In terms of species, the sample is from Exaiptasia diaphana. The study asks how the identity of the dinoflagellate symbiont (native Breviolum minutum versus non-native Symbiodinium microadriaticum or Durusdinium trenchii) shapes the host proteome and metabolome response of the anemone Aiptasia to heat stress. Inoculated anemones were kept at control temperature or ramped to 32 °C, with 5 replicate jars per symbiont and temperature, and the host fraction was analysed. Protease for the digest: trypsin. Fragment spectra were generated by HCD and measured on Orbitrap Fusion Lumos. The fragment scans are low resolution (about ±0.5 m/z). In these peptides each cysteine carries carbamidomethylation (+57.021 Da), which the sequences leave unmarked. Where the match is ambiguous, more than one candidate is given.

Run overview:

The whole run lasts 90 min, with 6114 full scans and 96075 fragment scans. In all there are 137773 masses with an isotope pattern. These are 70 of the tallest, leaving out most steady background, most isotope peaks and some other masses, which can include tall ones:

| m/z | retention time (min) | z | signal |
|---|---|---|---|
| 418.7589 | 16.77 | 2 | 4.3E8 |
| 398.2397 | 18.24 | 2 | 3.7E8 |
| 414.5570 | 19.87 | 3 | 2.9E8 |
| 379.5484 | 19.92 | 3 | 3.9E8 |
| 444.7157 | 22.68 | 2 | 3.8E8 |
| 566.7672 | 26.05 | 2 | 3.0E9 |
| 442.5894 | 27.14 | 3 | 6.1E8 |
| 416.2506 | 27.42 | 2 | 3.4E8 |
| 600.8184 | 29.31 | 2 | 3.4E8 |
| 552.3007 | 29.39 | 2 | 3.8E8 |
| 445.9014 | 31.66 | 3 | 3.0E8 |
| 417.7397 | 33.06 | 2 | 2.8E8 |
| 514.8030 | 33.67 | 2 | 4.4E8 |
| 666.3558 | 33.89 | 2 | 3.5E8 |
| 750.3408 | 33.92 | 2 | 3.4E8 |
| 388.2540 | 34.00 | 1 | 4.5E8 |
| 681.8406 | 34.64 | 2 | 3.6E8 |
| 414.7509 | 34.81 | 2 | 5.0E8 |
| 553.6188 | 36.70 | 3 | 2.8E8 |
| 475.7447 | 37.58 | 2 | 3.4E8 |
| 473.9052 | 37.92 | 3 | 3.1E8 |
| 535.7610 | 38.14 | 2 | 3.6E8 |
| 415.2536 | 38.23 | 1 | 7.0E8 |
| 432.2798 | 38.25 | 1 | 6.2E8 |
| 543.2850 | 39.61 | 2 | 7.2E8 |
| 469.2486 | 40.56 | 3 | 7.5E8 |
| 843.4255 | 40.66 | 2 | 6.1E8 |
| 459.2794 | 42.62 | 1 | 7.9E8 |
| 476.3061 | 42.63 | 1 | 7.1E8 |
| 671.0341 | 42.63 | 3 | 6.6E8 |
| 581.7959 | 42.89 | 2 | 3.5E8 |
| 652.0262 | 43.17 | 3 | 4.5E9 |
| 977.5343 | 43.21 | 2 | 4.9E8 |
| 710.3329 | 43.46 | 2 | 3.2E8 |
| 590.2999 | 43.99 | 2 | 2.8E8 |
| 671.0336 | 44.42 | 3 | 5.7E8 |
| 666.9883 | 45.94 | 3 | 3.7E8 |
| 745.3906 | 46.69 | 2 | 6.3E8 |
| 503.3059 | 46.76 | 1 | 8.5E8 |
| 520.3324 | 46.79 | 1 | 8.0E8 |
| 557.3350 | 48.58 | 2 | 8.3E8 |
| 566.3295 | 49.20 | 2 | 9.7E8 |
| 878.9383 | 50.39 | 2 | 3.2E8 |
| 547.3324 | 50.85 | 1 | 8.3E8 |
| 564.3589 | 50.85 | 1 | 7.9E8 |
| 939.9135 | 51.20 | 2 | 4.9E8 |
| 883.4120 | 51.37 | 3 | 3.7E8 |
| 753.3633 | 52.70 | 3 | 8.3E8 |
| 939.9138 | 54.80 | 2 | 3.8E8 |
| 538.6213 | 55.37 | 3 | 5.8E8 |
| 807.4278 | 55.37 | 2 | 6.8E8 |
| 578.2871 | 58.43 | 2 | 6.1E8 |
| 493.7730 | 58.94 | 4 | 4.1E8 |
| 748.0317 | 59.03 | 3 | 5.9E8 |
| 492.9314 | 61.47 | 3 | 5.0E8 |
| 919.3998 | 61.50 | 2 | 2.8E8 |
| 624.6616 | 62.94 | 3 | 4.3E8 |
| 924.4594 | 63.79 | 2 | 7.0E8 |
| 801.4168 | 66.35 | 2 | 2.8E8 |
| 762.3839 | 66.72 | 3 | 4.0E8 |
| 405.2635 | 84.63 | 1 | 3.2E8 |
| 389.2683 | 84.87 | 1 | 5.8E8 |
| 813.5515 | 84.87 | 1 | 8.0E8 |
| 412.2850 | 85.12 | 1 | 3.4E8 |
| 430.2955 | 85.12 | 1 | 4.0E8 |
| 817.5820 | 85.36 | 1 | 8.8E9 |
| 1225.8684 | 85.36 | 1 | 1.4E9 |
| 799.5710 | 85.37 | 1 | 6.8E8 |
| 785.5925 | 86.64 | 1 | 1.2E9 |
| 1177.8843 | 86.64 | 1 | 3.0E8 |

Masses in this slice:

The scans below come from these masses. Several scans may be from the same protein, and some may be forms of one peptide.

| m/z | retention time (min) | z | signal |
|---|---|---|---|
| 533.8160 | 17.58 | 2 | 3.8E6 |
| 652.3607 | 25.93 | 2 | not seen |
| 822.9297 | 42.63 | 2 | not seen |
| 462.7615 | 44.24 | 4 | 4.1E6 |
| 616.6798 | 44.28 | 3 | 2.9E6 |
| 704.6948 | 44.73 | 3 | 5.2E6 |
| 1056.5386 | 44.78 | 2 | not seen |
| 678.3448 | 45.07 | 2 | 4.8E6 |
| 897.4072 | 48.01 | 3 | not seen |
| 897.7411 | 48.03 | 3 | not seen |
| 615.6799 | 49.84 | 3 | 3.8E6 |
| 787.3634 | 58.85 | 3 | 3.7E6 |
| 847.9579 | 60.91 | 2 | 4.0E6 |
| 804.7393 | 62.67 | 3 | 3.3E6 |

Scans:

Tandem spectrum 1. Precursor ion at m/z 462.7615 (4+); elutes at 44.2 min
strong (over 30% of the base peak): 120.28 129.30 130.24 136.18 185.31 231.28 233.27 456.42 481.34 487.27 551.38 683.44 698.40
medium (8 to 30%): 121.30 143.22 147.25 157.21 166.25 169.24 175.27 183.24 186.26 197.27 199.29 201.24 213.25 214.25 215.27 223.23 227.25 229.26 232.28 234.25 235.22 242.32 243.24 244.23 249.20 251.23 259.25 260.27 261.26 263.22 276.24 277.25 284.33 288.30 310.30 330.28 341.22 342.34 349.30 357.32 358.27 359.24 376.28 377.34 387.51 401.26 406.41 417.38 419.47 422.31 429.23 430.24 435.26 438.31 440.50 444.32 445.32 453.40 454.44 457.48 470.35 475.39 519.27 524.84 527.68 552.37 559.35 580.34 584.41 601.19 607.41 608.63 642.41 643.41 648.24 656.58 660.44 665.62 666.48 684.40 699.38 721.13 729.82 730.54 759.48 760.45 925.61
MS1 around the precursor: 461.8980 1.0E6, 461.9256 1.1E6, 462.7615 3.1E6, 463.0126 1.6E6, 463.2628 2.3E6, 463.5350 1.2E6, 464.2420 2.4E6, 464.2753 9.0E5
Peak annotations: y1 = 147.25, y2 = 260.27, y4 = 456.42, y5 = 584.41, y9 = 925.61, y12²⁺ = 665.62, y13³⁺ = 487.27, b5 = 648.24, b4 or b9²⁺ = 519.27, imm(F) = 120.28
Call: EFIEEFKGGNLKPVIK [very strong, 99%]
Source protein: Protein disulfide-isomerase (A0A913XLJ2)

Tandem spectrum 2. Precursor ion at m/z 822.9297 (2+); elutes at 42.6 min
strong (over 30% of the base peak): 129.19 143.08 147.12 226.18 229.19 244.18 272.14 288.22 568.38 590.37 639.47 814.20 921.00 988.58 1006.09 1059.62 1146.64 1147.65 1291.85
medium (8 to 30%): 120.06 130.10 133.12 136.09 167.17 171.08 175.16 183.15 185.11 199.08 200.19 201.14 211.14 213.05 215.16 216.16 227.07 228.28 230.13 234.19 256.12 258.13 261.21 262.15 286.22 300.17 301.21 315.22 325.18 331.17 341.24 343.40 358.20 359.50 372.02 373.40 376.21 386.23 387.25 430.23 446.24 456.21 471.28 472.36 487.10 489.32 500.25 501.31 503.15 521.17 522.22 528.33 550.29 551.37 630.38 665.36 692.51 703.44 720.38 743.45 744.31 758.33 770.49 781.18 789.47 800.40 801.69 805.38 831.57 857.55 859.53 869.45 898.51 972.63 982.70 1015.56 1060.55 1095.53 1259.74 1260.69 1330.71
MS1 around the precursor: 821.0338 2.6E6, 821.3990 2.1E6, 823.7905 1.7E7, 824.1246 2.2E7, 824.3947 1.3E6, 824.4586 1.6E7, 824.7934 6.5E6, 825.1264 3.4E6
Peak annotations: y1 = 175.16, y2 = 288.22, y5 = 630.38, y6 = 744.31, y7 = 857.55, y8 = 972.63, y8²⁺ = 487.10, y9 = 1059.62, y10 = 1146.64, y11 = 1259.74, y12 = 1330.71, b3 = 315.22, b4 = 386.23, b10 = 1015.56, y4-NH3 = 500.25, b2-NH3 = 183.15, b6-H2O = 568.38, b8-H2O = 770.49, a4 = 358.20, a5 = 471.28, prec-H2O²⁺ = 814.20, y9 M+1 = 1060.55, y10 M+1 = 1147.65, y11 M+1 = 1260.69
Call: KADAISSDLNLNDIR [very strong, 99%]
Source protein: ADP-ribosylation factor-like protein 3 (A0A913XRD7)

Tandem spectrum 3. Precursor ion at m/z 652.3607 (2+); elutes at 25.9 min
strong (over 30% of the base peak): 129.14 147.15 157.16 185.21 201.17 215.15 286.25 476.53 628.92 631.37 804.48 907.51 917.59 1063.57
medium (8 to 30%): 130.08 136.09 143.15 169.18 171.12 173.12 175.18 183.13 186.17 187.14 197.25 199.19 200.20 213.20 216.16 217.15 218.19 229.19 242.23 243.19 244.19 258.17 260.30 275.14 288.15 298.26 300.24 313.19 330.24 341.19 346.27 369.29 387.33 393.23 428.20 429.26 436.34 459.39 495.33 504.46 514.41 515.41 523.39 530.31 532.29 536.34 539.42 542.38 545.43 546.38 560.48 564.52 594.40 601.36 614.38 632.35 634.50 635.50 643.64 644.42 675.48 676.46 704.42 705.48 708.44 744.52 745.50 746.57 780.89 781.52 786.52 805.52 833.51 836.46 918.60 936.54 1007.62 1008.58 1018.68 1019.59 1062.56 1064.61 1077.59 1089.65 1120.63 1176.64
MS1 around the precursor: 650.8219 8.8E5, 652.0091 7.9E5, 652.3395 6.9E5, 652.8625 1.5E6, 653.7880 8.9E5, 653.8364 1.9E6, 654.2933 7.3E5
Peak annotations: y1 = 147.15, y2 = 275.14, y3 = 346.27, y4 = 459.39, y6 = 675.48, y7 = 804.48, y8 = 917.59, y9 = 1018.68, y10 = 1089.65, y10²⁺ = 545.43, b2 = 215.15, b3 = 286.25, b4 = 387.33, y1-H2O = 129.14, y7-H2O = 786.52, b4-H2O = 369.29, a2 = 187.14, a3 = 258.17, prec-H2O²⁺ = 643.64, y6 M+1 = 676.46, y7 M+1 = 805.52, y8 M+1 = 918.60, y9 M+1 = 1019.59
Call: VDATIETDLAKK [strong, 95%]
Source protein: Protein disulfide-isomerase (A0A913XLJ2)

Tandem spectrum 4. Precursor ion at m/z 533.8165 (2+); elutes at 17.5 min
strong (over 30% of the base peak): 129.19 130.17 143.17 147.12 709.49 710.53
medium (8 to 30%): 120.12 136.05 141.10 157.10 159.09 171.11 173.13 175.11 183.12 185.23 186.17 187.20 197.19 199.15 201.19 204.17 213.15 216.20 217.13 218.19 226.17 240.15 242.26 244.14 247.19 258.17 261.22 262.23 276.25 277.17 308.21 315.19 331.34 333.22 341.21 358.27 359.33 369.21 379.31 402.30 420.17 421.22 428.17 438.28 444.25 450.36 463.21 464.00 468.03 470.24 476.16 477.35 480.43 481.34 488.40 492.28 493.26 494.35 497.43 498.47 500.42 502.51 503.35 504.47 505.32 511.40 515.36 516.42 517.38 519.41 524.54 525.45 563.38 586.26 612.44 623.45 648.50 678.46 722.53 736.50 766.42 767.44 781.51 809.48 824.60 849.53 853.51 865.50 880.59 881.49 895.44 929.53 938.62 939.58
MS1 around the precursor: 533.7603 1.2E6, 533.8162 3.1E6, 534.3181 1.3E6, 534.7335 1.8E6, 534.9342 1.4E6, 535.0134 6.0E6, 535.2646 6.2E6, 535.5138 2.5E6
Peak annotations: y1 = 147.12, y2 = 218.19, y3 = 331.34, y4 = 402.30, y5 = 515.36, y6 = 612.44, y7 = 709.49, y8 = 824.60, y9 = 938.62, b3 = 358.27, b7 = 736.50, b8 = 849.53, y1-H2O = 129.19, y2-NH3 = 201.19, b2-NH3 = 226.17, b3-NH3 = 341.21, b4-NH3 = 438.28, y7 M+1 = 710.53, y9 M+1 = 939.58
Call: KNDPPIALAK [very strong, 99%]
Source protein: Protein disulfide-isomerase (A0A913XLJ2)

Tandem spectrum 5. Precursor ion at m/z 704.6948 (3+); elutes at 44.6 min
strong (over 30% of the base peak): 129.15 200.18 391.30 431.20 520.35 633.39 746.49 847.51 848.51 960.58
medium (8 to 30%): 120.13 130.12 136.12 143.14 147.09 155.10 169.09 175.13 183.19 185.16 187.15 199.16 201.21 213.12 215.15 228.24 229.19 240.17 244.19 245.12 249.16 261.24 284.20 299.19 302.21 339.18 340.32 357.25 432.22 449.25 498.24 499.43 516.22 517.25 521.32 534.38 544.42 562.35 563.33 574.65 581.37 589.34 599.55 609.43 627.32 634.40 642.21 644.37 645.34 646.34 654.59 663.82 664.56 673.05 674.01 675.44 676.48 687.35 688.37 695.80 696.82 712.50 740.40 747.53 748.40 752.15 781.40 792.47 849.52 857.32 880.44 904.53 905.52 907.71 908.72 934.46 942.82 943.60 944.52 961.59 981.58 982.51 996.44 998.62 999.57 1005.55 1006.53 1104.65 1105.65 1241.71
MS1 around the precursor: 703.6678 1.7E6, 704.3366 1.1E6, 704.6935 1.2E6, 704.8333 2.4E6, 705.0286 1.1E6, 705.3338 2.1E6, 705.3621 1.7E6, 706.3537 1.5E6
Peak annotations: y1 = 147.09, y8 = 904.53, y9 = 1005.55, y10 = 1104.65, y11 = 1241.71, y14²⁺ = 792.47, y15²⁺ = 857.32, y16²⁺ = 907.71, b2 = 228.24, b3 = 299.19, b6 = 644.37, y1-H2O = 129.15, y3-NH3 = 357.25, b6-NH3 = 627.32, a2 = 200.18, imm(F) = 120.13, y8 M+1 = 905.52, y9 M+1 = 1006.53, y10 M+1 = 1105.65
Call: NLATEDVQHVTPTQGFNIK [very strong, 99%]
Source protein: ADP-ribosylation factor-like protein 3 (A0A913XRD7)

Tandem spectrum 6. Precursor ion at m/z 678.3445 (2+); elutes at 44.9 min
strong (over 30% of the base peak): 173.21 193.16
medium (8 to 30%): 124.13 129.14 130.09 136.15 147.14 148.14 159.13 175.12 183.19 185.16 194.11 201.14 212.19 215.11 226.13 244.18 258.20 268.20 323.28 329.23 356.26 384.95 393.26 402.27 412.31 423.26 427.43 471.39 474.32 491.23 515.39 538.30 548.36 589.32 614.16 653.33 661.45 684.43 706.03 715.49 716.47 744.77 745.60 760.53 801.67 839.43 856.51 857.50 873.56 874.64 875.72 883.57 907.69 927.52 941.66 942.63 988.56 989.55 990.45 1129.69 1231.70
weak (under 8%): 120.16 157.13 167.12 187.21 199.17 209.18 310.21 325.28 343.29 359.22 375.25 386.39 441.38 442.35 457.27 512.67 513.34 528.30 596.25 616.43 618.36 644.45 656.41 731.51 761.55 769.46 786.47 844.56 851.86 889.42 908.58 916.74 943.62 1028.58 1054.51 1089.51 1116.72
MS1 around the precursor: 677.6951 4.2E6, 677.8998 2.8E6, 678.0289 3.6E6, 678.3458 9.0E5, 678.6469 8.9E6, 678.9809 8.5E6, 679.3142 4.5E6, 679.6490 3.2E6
Peak annotations: y1 = 147.14, y3 = 457.27, y4 = 528.30, y5 = 656.41, y6 = 769.46, y7 = 856.51, y8 = 927.52, y10 = 1129.69, y1-H2O = 129.14, y7-NH3 = 839.43, b2-H2O = 209.18, a2 = 199.17, imm(F) = 120.16, imm(Y) = 136.15, y7 M+1 = 857.50
Call: EPTTASLQAFYK [strong, 90%]
Source protein: Protein disulfide-isomerase (A0A913XLJ2)

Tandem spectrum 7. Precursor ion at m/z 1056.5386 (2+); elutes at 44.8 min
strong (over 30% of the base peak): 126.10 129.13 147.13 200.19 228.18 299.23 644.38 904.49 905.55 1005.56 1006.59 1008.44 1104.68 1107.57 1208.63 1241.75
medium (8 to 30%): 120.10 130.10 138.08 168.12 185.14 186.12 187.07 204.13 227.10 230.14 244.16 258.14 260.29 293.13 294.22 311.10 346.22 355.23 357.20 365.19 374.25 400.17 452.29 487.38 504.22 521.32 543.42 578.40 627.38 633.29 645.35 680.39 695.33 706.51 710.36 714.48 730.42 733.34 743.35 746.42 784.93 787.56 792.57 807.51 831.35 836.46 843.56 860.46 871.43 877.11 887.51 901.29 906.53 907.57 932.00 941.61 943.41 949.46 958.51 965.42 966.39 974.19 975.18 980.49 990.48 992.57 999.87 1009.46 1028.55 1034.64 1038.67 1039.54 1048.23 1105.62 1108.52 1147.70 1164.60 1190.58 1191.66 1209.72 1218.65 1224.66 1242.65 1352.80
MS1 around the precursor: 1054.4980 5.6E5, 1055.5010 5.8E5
Same neutral mass as scan 5, in a different charge state and at about the same time. Shared peaks include scan 5's b6, y1, y8, y9, y10, y11, y14²⁺ and y16²⁺.
Peak annotations: y1 = 147.13, y2 = 260.29, y3 = 374.25, y4 = 521.32, y5 = 578.40, y6 = 706.51, y7 = 807.51, y8 = 904.49, y9 = 1005.56, y10 = 1104.68, y11 = 1241.75, y14²⁺ = 792.57, y16²⁺ = 907.57, b2 = 228.18, b3 = 299.23, b4 = 400.17, b6 = 644.38, b7 = 743.35, b8 = 871.43, b9 = 1008.44, b10 = 1107.57, b11 = 1208.63, y1-H2O = 129.13, y3-NH3 = 357.20, y8-NH3 = 887.51, y11-NH3 = 1224.66, b6-NH3 = 627.38, b9-H2O = 990.48, b11-H2O = 1190.58, a2 = 200.19, imm(F) = 120.10, y8 M+1 = 905.55, y9 M+1 = 1006.59, b9 M+1 = 1009.46, y10 M+1 = 1105.62, b10 M+1 = 1108.52, b11 M+1 = 1209.72, y11 M+1 = 1242.65
Call: NLATEDVQHVTPTQGFNIK [very strong, 99%]
Source protein: ADP-ribosylation factor-like protein 3 (A0A913XRD7)

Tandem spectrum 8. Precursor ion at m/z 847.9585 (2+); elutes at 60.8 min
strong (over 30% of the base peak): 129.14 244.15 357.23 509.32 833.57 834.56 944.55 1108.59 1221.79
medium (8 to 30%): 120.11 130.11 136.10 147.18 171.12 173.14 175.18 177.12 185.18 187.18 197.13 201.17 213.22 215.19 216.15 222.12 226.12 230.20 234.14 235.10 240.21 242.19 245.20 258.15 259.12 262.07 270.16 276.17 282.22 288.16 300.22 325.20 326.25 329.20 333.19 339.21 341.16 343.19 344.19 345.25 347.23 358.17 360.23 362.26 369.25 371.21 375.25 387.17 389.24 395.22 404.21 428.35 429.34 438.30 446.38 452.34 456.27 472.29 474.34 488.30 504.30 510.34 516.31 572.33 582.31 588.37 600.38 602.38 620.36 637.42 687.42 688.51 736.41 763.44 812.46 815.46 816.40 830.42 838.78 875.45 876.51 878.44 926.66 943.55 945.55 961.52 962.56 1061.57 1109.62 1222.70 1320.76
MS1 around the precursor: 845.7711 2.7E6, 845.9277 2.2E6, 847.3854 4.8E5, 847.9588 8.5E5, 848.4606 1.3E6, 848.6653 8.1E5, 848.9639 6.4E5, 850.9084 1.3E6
Peak annotations: y3 = 362.26, y4 = 509.32, y5 = 637.42, y6 = 736.41, y7 = 833.57, y8 = 961.52, y9 = 1108.59, y10 = 1221.79, y11 = 1320.76, b2 = 175.18, b3 = 262.07, b4 = 375.25, b5 = 474.34, y1-H2O = 129.14, y5-NH3 = 620.36, y7-H2O = 815.46, y8-H2O = 943.55, y8-NH3 = 944.55, b3-H2O = 244.15, b4-H2O = 357.23, b5-H2O = 456.27, a4 = 347.23, a5 = 446.38, y1 or a2 = 147.18, a3 or y2 = 234.14, imm(F) = 120.11, b4-H2O M+1 = 358.17, y4 M+1 = 510.34, y7 M+1 = 834.56, y8-NH3 M+1 = 945.55, y8 M+1 = 962.56, y9 M+1 = 1109.62, y10 M+1 = 1222.70
Call: SSSIVLFQPVQFQSK [very strong, 99%]
Source protein: Protein disulfide-isomerase (A0A913XLJ2)

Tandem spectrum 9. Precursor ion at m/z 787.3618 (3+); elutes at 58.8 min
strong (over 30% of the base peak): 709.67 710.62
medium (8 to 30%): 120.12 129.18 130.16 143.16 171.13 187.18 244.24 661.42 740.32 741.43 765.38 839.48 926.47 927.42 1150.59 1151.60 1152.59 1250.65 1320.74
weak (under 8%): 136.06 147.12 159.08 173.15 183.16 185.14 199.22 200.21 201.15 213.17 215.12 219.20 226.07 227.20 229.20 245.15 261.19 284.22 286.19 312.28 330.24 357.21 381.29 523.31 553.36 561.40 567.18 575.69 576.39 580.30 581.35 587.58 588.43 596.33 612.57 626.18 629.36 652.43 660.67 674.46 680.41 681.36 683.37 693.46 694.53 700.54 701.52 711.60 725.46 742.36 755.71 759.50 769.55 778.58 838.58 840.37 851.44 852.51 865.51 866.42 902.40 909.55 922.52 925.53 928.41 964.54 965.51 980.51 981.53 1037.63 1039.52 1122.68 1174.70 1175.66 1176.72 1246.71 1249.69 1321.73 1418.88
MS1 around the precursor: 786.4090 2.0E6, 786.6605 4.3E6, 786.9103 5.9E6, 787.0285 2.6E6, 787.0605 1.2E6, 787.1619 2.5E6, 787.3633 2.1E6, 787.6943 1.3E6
Peak annotations: y1 = 147.12, y2 = 261.19, y4 = 523.31, y5 = 683.37, y6 = 740.32, y7 = 839.48, y8 = 926.47, y9 = 1039.52, b3 = 357.21, b5 = 561.40, b6 = 674.46, b11²⁺ = 596.33, b12 = 1320.74, y1-H2O = 129.18, y2-NH3 = 244.24, y10-H2O = 1150.59, imm(F) = 120.12, y6 M+1 = 741.43, y7 M+1 = 840.37, y8 M+1 = 927.42, y10-H2O M+1 = 1151.60, b12 M+1 = 1321.73
Call: LKDFGLDDTGEEISVGCFDNK selected as M+1 [very strong, 99%]
Source protein: Protein disulfide-isomerase (A0A913XLJ2)

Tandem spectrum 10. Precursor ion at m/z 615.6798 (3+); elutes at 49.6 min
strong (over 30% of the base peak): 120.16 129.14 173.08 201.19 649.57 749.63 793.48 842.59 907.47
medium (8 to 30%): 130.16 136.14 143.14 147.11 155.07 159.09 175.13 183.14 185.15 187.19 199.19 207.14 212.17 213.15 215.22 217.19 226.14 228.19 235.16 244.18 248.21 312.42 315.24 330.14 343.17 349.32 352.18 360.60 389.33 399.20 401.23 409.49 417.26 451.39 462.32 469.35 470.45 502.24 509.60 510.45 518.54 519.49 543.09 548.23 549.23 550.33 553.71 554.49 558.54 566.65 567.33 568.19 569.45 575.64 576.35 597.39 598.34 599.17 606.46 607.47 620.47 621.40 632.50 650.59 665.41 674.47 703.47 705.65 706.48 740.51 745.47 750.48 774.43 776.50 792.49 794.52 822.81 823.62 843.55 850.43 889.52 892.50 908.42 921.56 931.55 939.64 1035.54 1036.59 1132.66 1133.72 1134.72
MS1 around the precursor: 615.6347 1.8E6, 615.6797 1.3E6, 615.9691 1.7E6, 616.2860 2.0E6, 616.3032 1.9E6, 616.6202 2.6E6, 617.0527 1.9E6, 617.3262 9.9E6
Peak annotations: y1 = 147.11, y2 = 248.21, y4 = 462.32, y6 = 674.47, y7 = 745.47, y8 = 842.59, y9 = 939.64, y9²⁺ = 470.45, y10 = 1036.59, y11 = 1133.72, b2 = 187.19, b9²⁺ = 502.24, y1-H2O = 129.14, y11²⁺ or b5-NH3 = 567.33, imm(W) = 159.09, y11 M+1 = 1134.72
Call: ADPNWKPPPPAVLTLTK [very strong, 99%]
Source protein: Protein disulfide-isomerase (A0A913XLJ2)

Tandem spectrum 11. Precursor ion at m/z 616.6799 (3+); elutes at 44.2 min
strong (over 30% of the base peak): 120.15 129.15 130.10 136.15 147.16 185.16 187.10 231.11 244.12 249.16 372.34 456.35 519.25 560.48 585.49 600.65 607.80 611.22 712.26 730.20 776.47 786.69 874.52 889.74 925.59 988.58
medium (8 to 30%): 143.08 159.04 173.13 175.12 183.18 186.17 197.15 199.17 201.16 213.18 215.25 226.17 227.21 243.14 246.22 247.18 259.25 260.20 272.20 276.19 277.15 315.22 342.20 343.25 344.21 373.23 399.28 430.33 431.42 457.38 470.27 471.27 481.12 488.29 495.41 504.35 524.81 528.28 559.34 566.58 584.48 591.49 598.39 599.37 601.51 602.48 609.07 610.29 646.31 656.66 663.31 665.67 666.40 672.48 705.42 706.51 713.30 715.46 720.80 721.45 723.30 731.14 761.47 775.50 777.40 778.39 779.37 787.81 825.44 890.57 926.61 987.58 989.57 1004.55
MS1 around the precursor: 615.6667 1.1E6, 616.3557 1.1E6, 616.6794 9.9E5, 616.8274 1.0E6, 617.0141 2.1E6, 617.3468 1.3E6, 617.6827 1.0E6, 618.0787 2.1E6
Same neutral mass as scan 1, in a different charge state and at about the same time. The peaks in common include that scan's y1, y2, y4, y5, y9 and y12²⁺.
Peak annotations: y1 = 147.16, y2 = 260.20, y4 = 456.35, y5 = 584.48, y9 = 925.59, y11²⁺ = 600.65, y12²⁺ = 665.67, y13²⁺ = 730.20, y14²⁺ = 786.69, b2 = 277.15, y1-H2O = 129.15, a2 = 249.16, b4 or b9²⁺ = 519.25, imm(F) = 120.15, y4 M+1 = 457.38
Call: EFIEEFKGGNLKPVIK [very strong, 99%]
Source protein: Protein disulfide-isomerase (A0A913XLJ2)

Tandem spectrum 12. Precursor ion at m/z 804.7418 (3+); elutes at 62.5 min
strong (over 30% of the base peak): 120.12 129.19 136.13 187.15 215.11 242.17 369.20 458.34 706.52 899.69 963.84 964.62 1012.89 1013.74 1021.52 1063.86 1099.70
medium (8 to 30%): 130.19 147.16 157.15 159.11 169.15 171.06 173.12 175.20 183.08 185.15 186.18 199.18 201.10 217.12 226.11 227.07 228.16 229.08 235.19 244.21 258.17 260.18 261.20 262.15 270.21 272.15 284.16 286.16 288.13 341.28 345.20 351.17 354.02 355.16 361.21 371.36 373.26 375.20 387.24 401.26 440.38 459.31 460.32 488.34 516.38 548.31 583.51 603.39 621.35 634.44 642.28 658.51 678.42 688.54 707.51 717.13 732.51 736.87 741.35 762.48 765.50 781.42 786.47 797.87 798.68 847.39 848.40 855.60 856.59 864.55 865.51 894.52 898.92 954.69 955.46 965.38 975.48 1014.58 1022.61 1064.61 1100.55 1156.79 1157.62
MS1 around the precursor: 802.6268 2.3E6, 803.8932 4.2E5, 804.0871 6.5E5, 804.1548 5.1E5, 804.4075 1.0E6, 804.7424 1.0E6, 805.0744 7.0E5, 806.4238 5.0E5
Peak annotations: y1 = 147.16, y2 = 260.18, y3 = 361.21, y4 = 458.34, y5 = 621.35, y6 = 678.42, y7 = 765.50, y8 = 864.55, y13²⁺ = 741.35, y14²⁺ = 797.87, y15²⁺ = 855.60, y16²⁺ = 898.92, y17²⁺ = 963.84, y18²⁺ = 1012.89, y19²⁺ = 1063.86, y21²⁺ = 1156.79, b2 = 215.11, b3 = 286.16, b4 = 387.24, b13²⁺ = 717.13, y1-H2O = 129.19, y2-H2O = 242.17, y5-H2O = 603.39, b4-H2O = 369.20, a2 = 187.15, a3 = 258.17, imm(F) = 120.12, imm(Y) = 136.13, y4 M+1 = 459.31
Call: VDATVESDLAQRFDVSGYPTLK selected as M+1 [very strong, 99%]
Source protein: Protein disulfide-isomerase (A0A913XLJ2)

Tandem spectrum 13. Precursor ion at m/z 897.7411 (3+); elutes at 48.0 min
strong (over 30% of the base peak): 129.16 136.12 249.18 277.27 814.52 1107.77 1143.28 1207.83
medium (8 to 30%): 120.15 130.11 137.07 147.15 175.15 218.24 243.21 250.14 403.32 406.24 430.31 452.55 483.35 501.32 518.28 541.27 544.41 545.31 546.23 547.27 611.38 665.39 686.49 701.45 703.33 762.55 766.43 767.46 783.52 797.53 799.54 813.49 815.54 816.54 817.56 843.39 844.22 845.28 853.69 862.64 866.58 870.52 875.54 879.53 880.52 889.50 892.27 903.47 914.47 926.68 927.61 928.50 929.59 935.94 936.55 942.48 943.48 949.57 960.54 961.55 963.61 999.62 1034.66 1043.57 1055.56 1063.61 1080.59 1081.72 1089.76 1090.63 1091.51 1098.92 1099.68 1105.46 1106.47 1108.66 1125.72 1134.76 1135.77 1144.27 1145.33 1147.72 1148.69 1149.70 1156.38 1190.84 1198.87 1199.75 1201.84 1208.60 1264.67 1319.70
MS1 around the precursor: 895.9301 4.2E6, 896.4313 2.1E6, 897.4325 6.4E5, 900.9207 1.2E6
Peak annotations: y1 = 147.15, y2 = 218.24, y4 = 403.32, y5 = 518.28, y6 = 665.39, y7 = 766.43, y8 = 903.47, y9 = 960.54, y12²⁺ = 686.49, y15²⁺ = 879.53, y16²⁺ = 935.94, y19²⁺ = 1107.77, y20²⁺ = 1143.28, y21²⁺ = 1207.83, b2 = 277.27, b3 = 406.24, b11 = 1319.70, b20²⁺ = 1201.84, y1-H2O = 129.16, y5-NH3 = 501.32, y9-H2O = 942.48, y9-NH3 = 943.48, a2 = 249.18, imm(F) = 120.15, imm(Y) = 136.12, y7 M+1 = 767.46, y9 M+1 = 961.55
Call: YLEANNDIRDDYTFGHTFDNAAK selected as M+1 [very strong, 98%]
Source protein: Protein disulfide-isomerase (A0A913XLJ2)

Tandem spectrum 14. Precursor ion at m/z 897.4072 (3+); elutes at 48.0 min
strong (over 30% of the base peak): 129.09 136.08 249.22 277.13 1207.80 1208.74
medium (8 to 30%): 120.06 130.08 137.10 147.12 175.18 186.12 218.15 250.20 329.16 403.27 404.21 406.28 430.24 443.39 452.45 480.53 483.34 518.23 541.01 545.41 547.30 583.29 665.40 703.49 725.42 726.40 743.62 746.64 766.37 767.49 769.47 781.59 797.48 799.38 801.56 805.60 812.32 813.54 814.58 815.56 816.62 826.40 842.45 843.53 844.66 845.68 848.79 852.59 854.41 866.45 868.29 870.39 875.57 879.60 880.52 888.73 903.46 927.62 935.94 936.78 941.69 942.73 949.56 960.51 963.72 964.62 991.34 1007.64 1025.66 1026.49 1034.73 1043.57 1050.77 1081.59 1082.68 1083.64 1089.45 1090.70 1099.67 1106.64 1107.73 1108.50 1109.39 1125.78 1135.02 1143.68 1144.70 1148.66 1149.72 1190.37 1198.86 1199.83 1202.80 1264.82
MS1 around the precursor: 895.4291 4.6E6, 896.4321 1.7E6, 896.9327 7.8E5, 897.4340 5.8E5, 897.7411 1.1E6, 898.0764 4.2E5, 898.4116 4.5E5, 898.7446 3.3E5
Peak annotations: y1 = 147.12, y2 = 218.15, y4 = 403.27, y5 = 518.23, y6 = 665.40, y7 = 766.37, y8 = 903.46, y9 = 960.51, y15²⁺ = 879.60, y16²⁺ = 935.94, y18²⁺ = 1050.77, y19²⁺ = 1107.73, y21²⁺ = 1207.80, b2 = 277.13, b3 = 406.28, y1-H2O = 129.09, a2 = 249.22, imm(F) = 120.06, imm(Y) = 136.08
Call: YLEANNDIRDDYTFGHTFDNAAK [very strong, 99%]
Source protein: Protein disulfide-isomerase (A0A913XLJ2)

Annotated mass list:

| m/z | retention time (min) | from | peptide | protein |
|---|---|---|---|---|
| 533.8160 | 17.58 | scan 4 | KNDPPIALAK | Protein disulfide-isomerase (A0A913XLJ2) |
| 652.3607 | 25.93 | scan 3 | VDATIETDLAKK | Protein disulfide-isomerase (A0A913XLJ2) |
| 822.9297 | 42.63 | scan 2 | KADAISSDLNLNDIR | ADP-ribosylation factor-like protein 3 (A0A913XRD7) |
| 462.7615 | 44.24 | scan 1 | EFIEEFKGGNLKPVIK | Protein disulfide-isomerase (A0A913XLJ2) |
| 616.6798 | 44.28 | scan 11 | EFIEEFKGGNLKPVIK | Protein disulfide-isomerase (A0A913XLJ2) |
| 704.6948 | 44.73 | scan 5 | NLATEDVQHVTPTQGFNIK | ADP-ribosylation factor-like protein 3 (A0A913XRD7) |
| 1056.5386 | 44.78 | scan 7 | NLATEDVQHVTPTQGFNIK | ADP-ribosylation factor-like protein 3 (A0A913XRD7) |
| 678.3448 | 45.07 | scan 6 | EPTTASLQAFYK | Protein disulfide-isomerase (A0A913XLJ2) |
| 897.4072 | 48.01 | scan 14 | YLEANNDIRDDYTFGHTFDNAAK | Protein disulfide-isomerase (A0A913XLJ2) |
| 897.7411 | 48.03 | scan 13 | YLEANNDIRDDYTFGHTFDNAAK selected as M+1 | Protein disulfide-isomerase (A0A913XLJ2) |
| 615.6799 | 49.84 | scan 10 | ADPNWKPPPPAVLTLTK | Protein disulfide-isomerase (A0A913XLJ2) |
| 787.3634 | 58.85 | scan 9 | LKDFGLDDTGEEISVGCFDNK selected as M+1 | Protein disulfide-isomerase (A0A913XLJ2) |
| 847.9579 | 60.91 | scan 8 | SSSIVLFQPVQFQSK | Protein disulfide-isomerase (A0A913XLJ2) |
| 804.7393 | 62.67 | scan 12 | VDATVESDLAQRFDVSGYPTLK selected as M+1 | Protein disulfide-isomerase (A0A913XLJ2) |

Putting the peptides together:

- Scans 1, 3, 4, 6, 8, 9, 10, 11, 12, 13 and 14: 9 peptides of Protein disulfide-isomerase (A0A913XLJ2). These scans cover residues 123-144, 171-187, 228-249, 326-348, 355-369, 381-392, 464-484 and 503-518 of its 645 residues.
- Scans 2, 5 and 7: 2 peptides of ADP-ribosylation factor-like protein 3 (A0A913XRD7). These scans cover residues 37-55 and 137-151 of its 182 residues.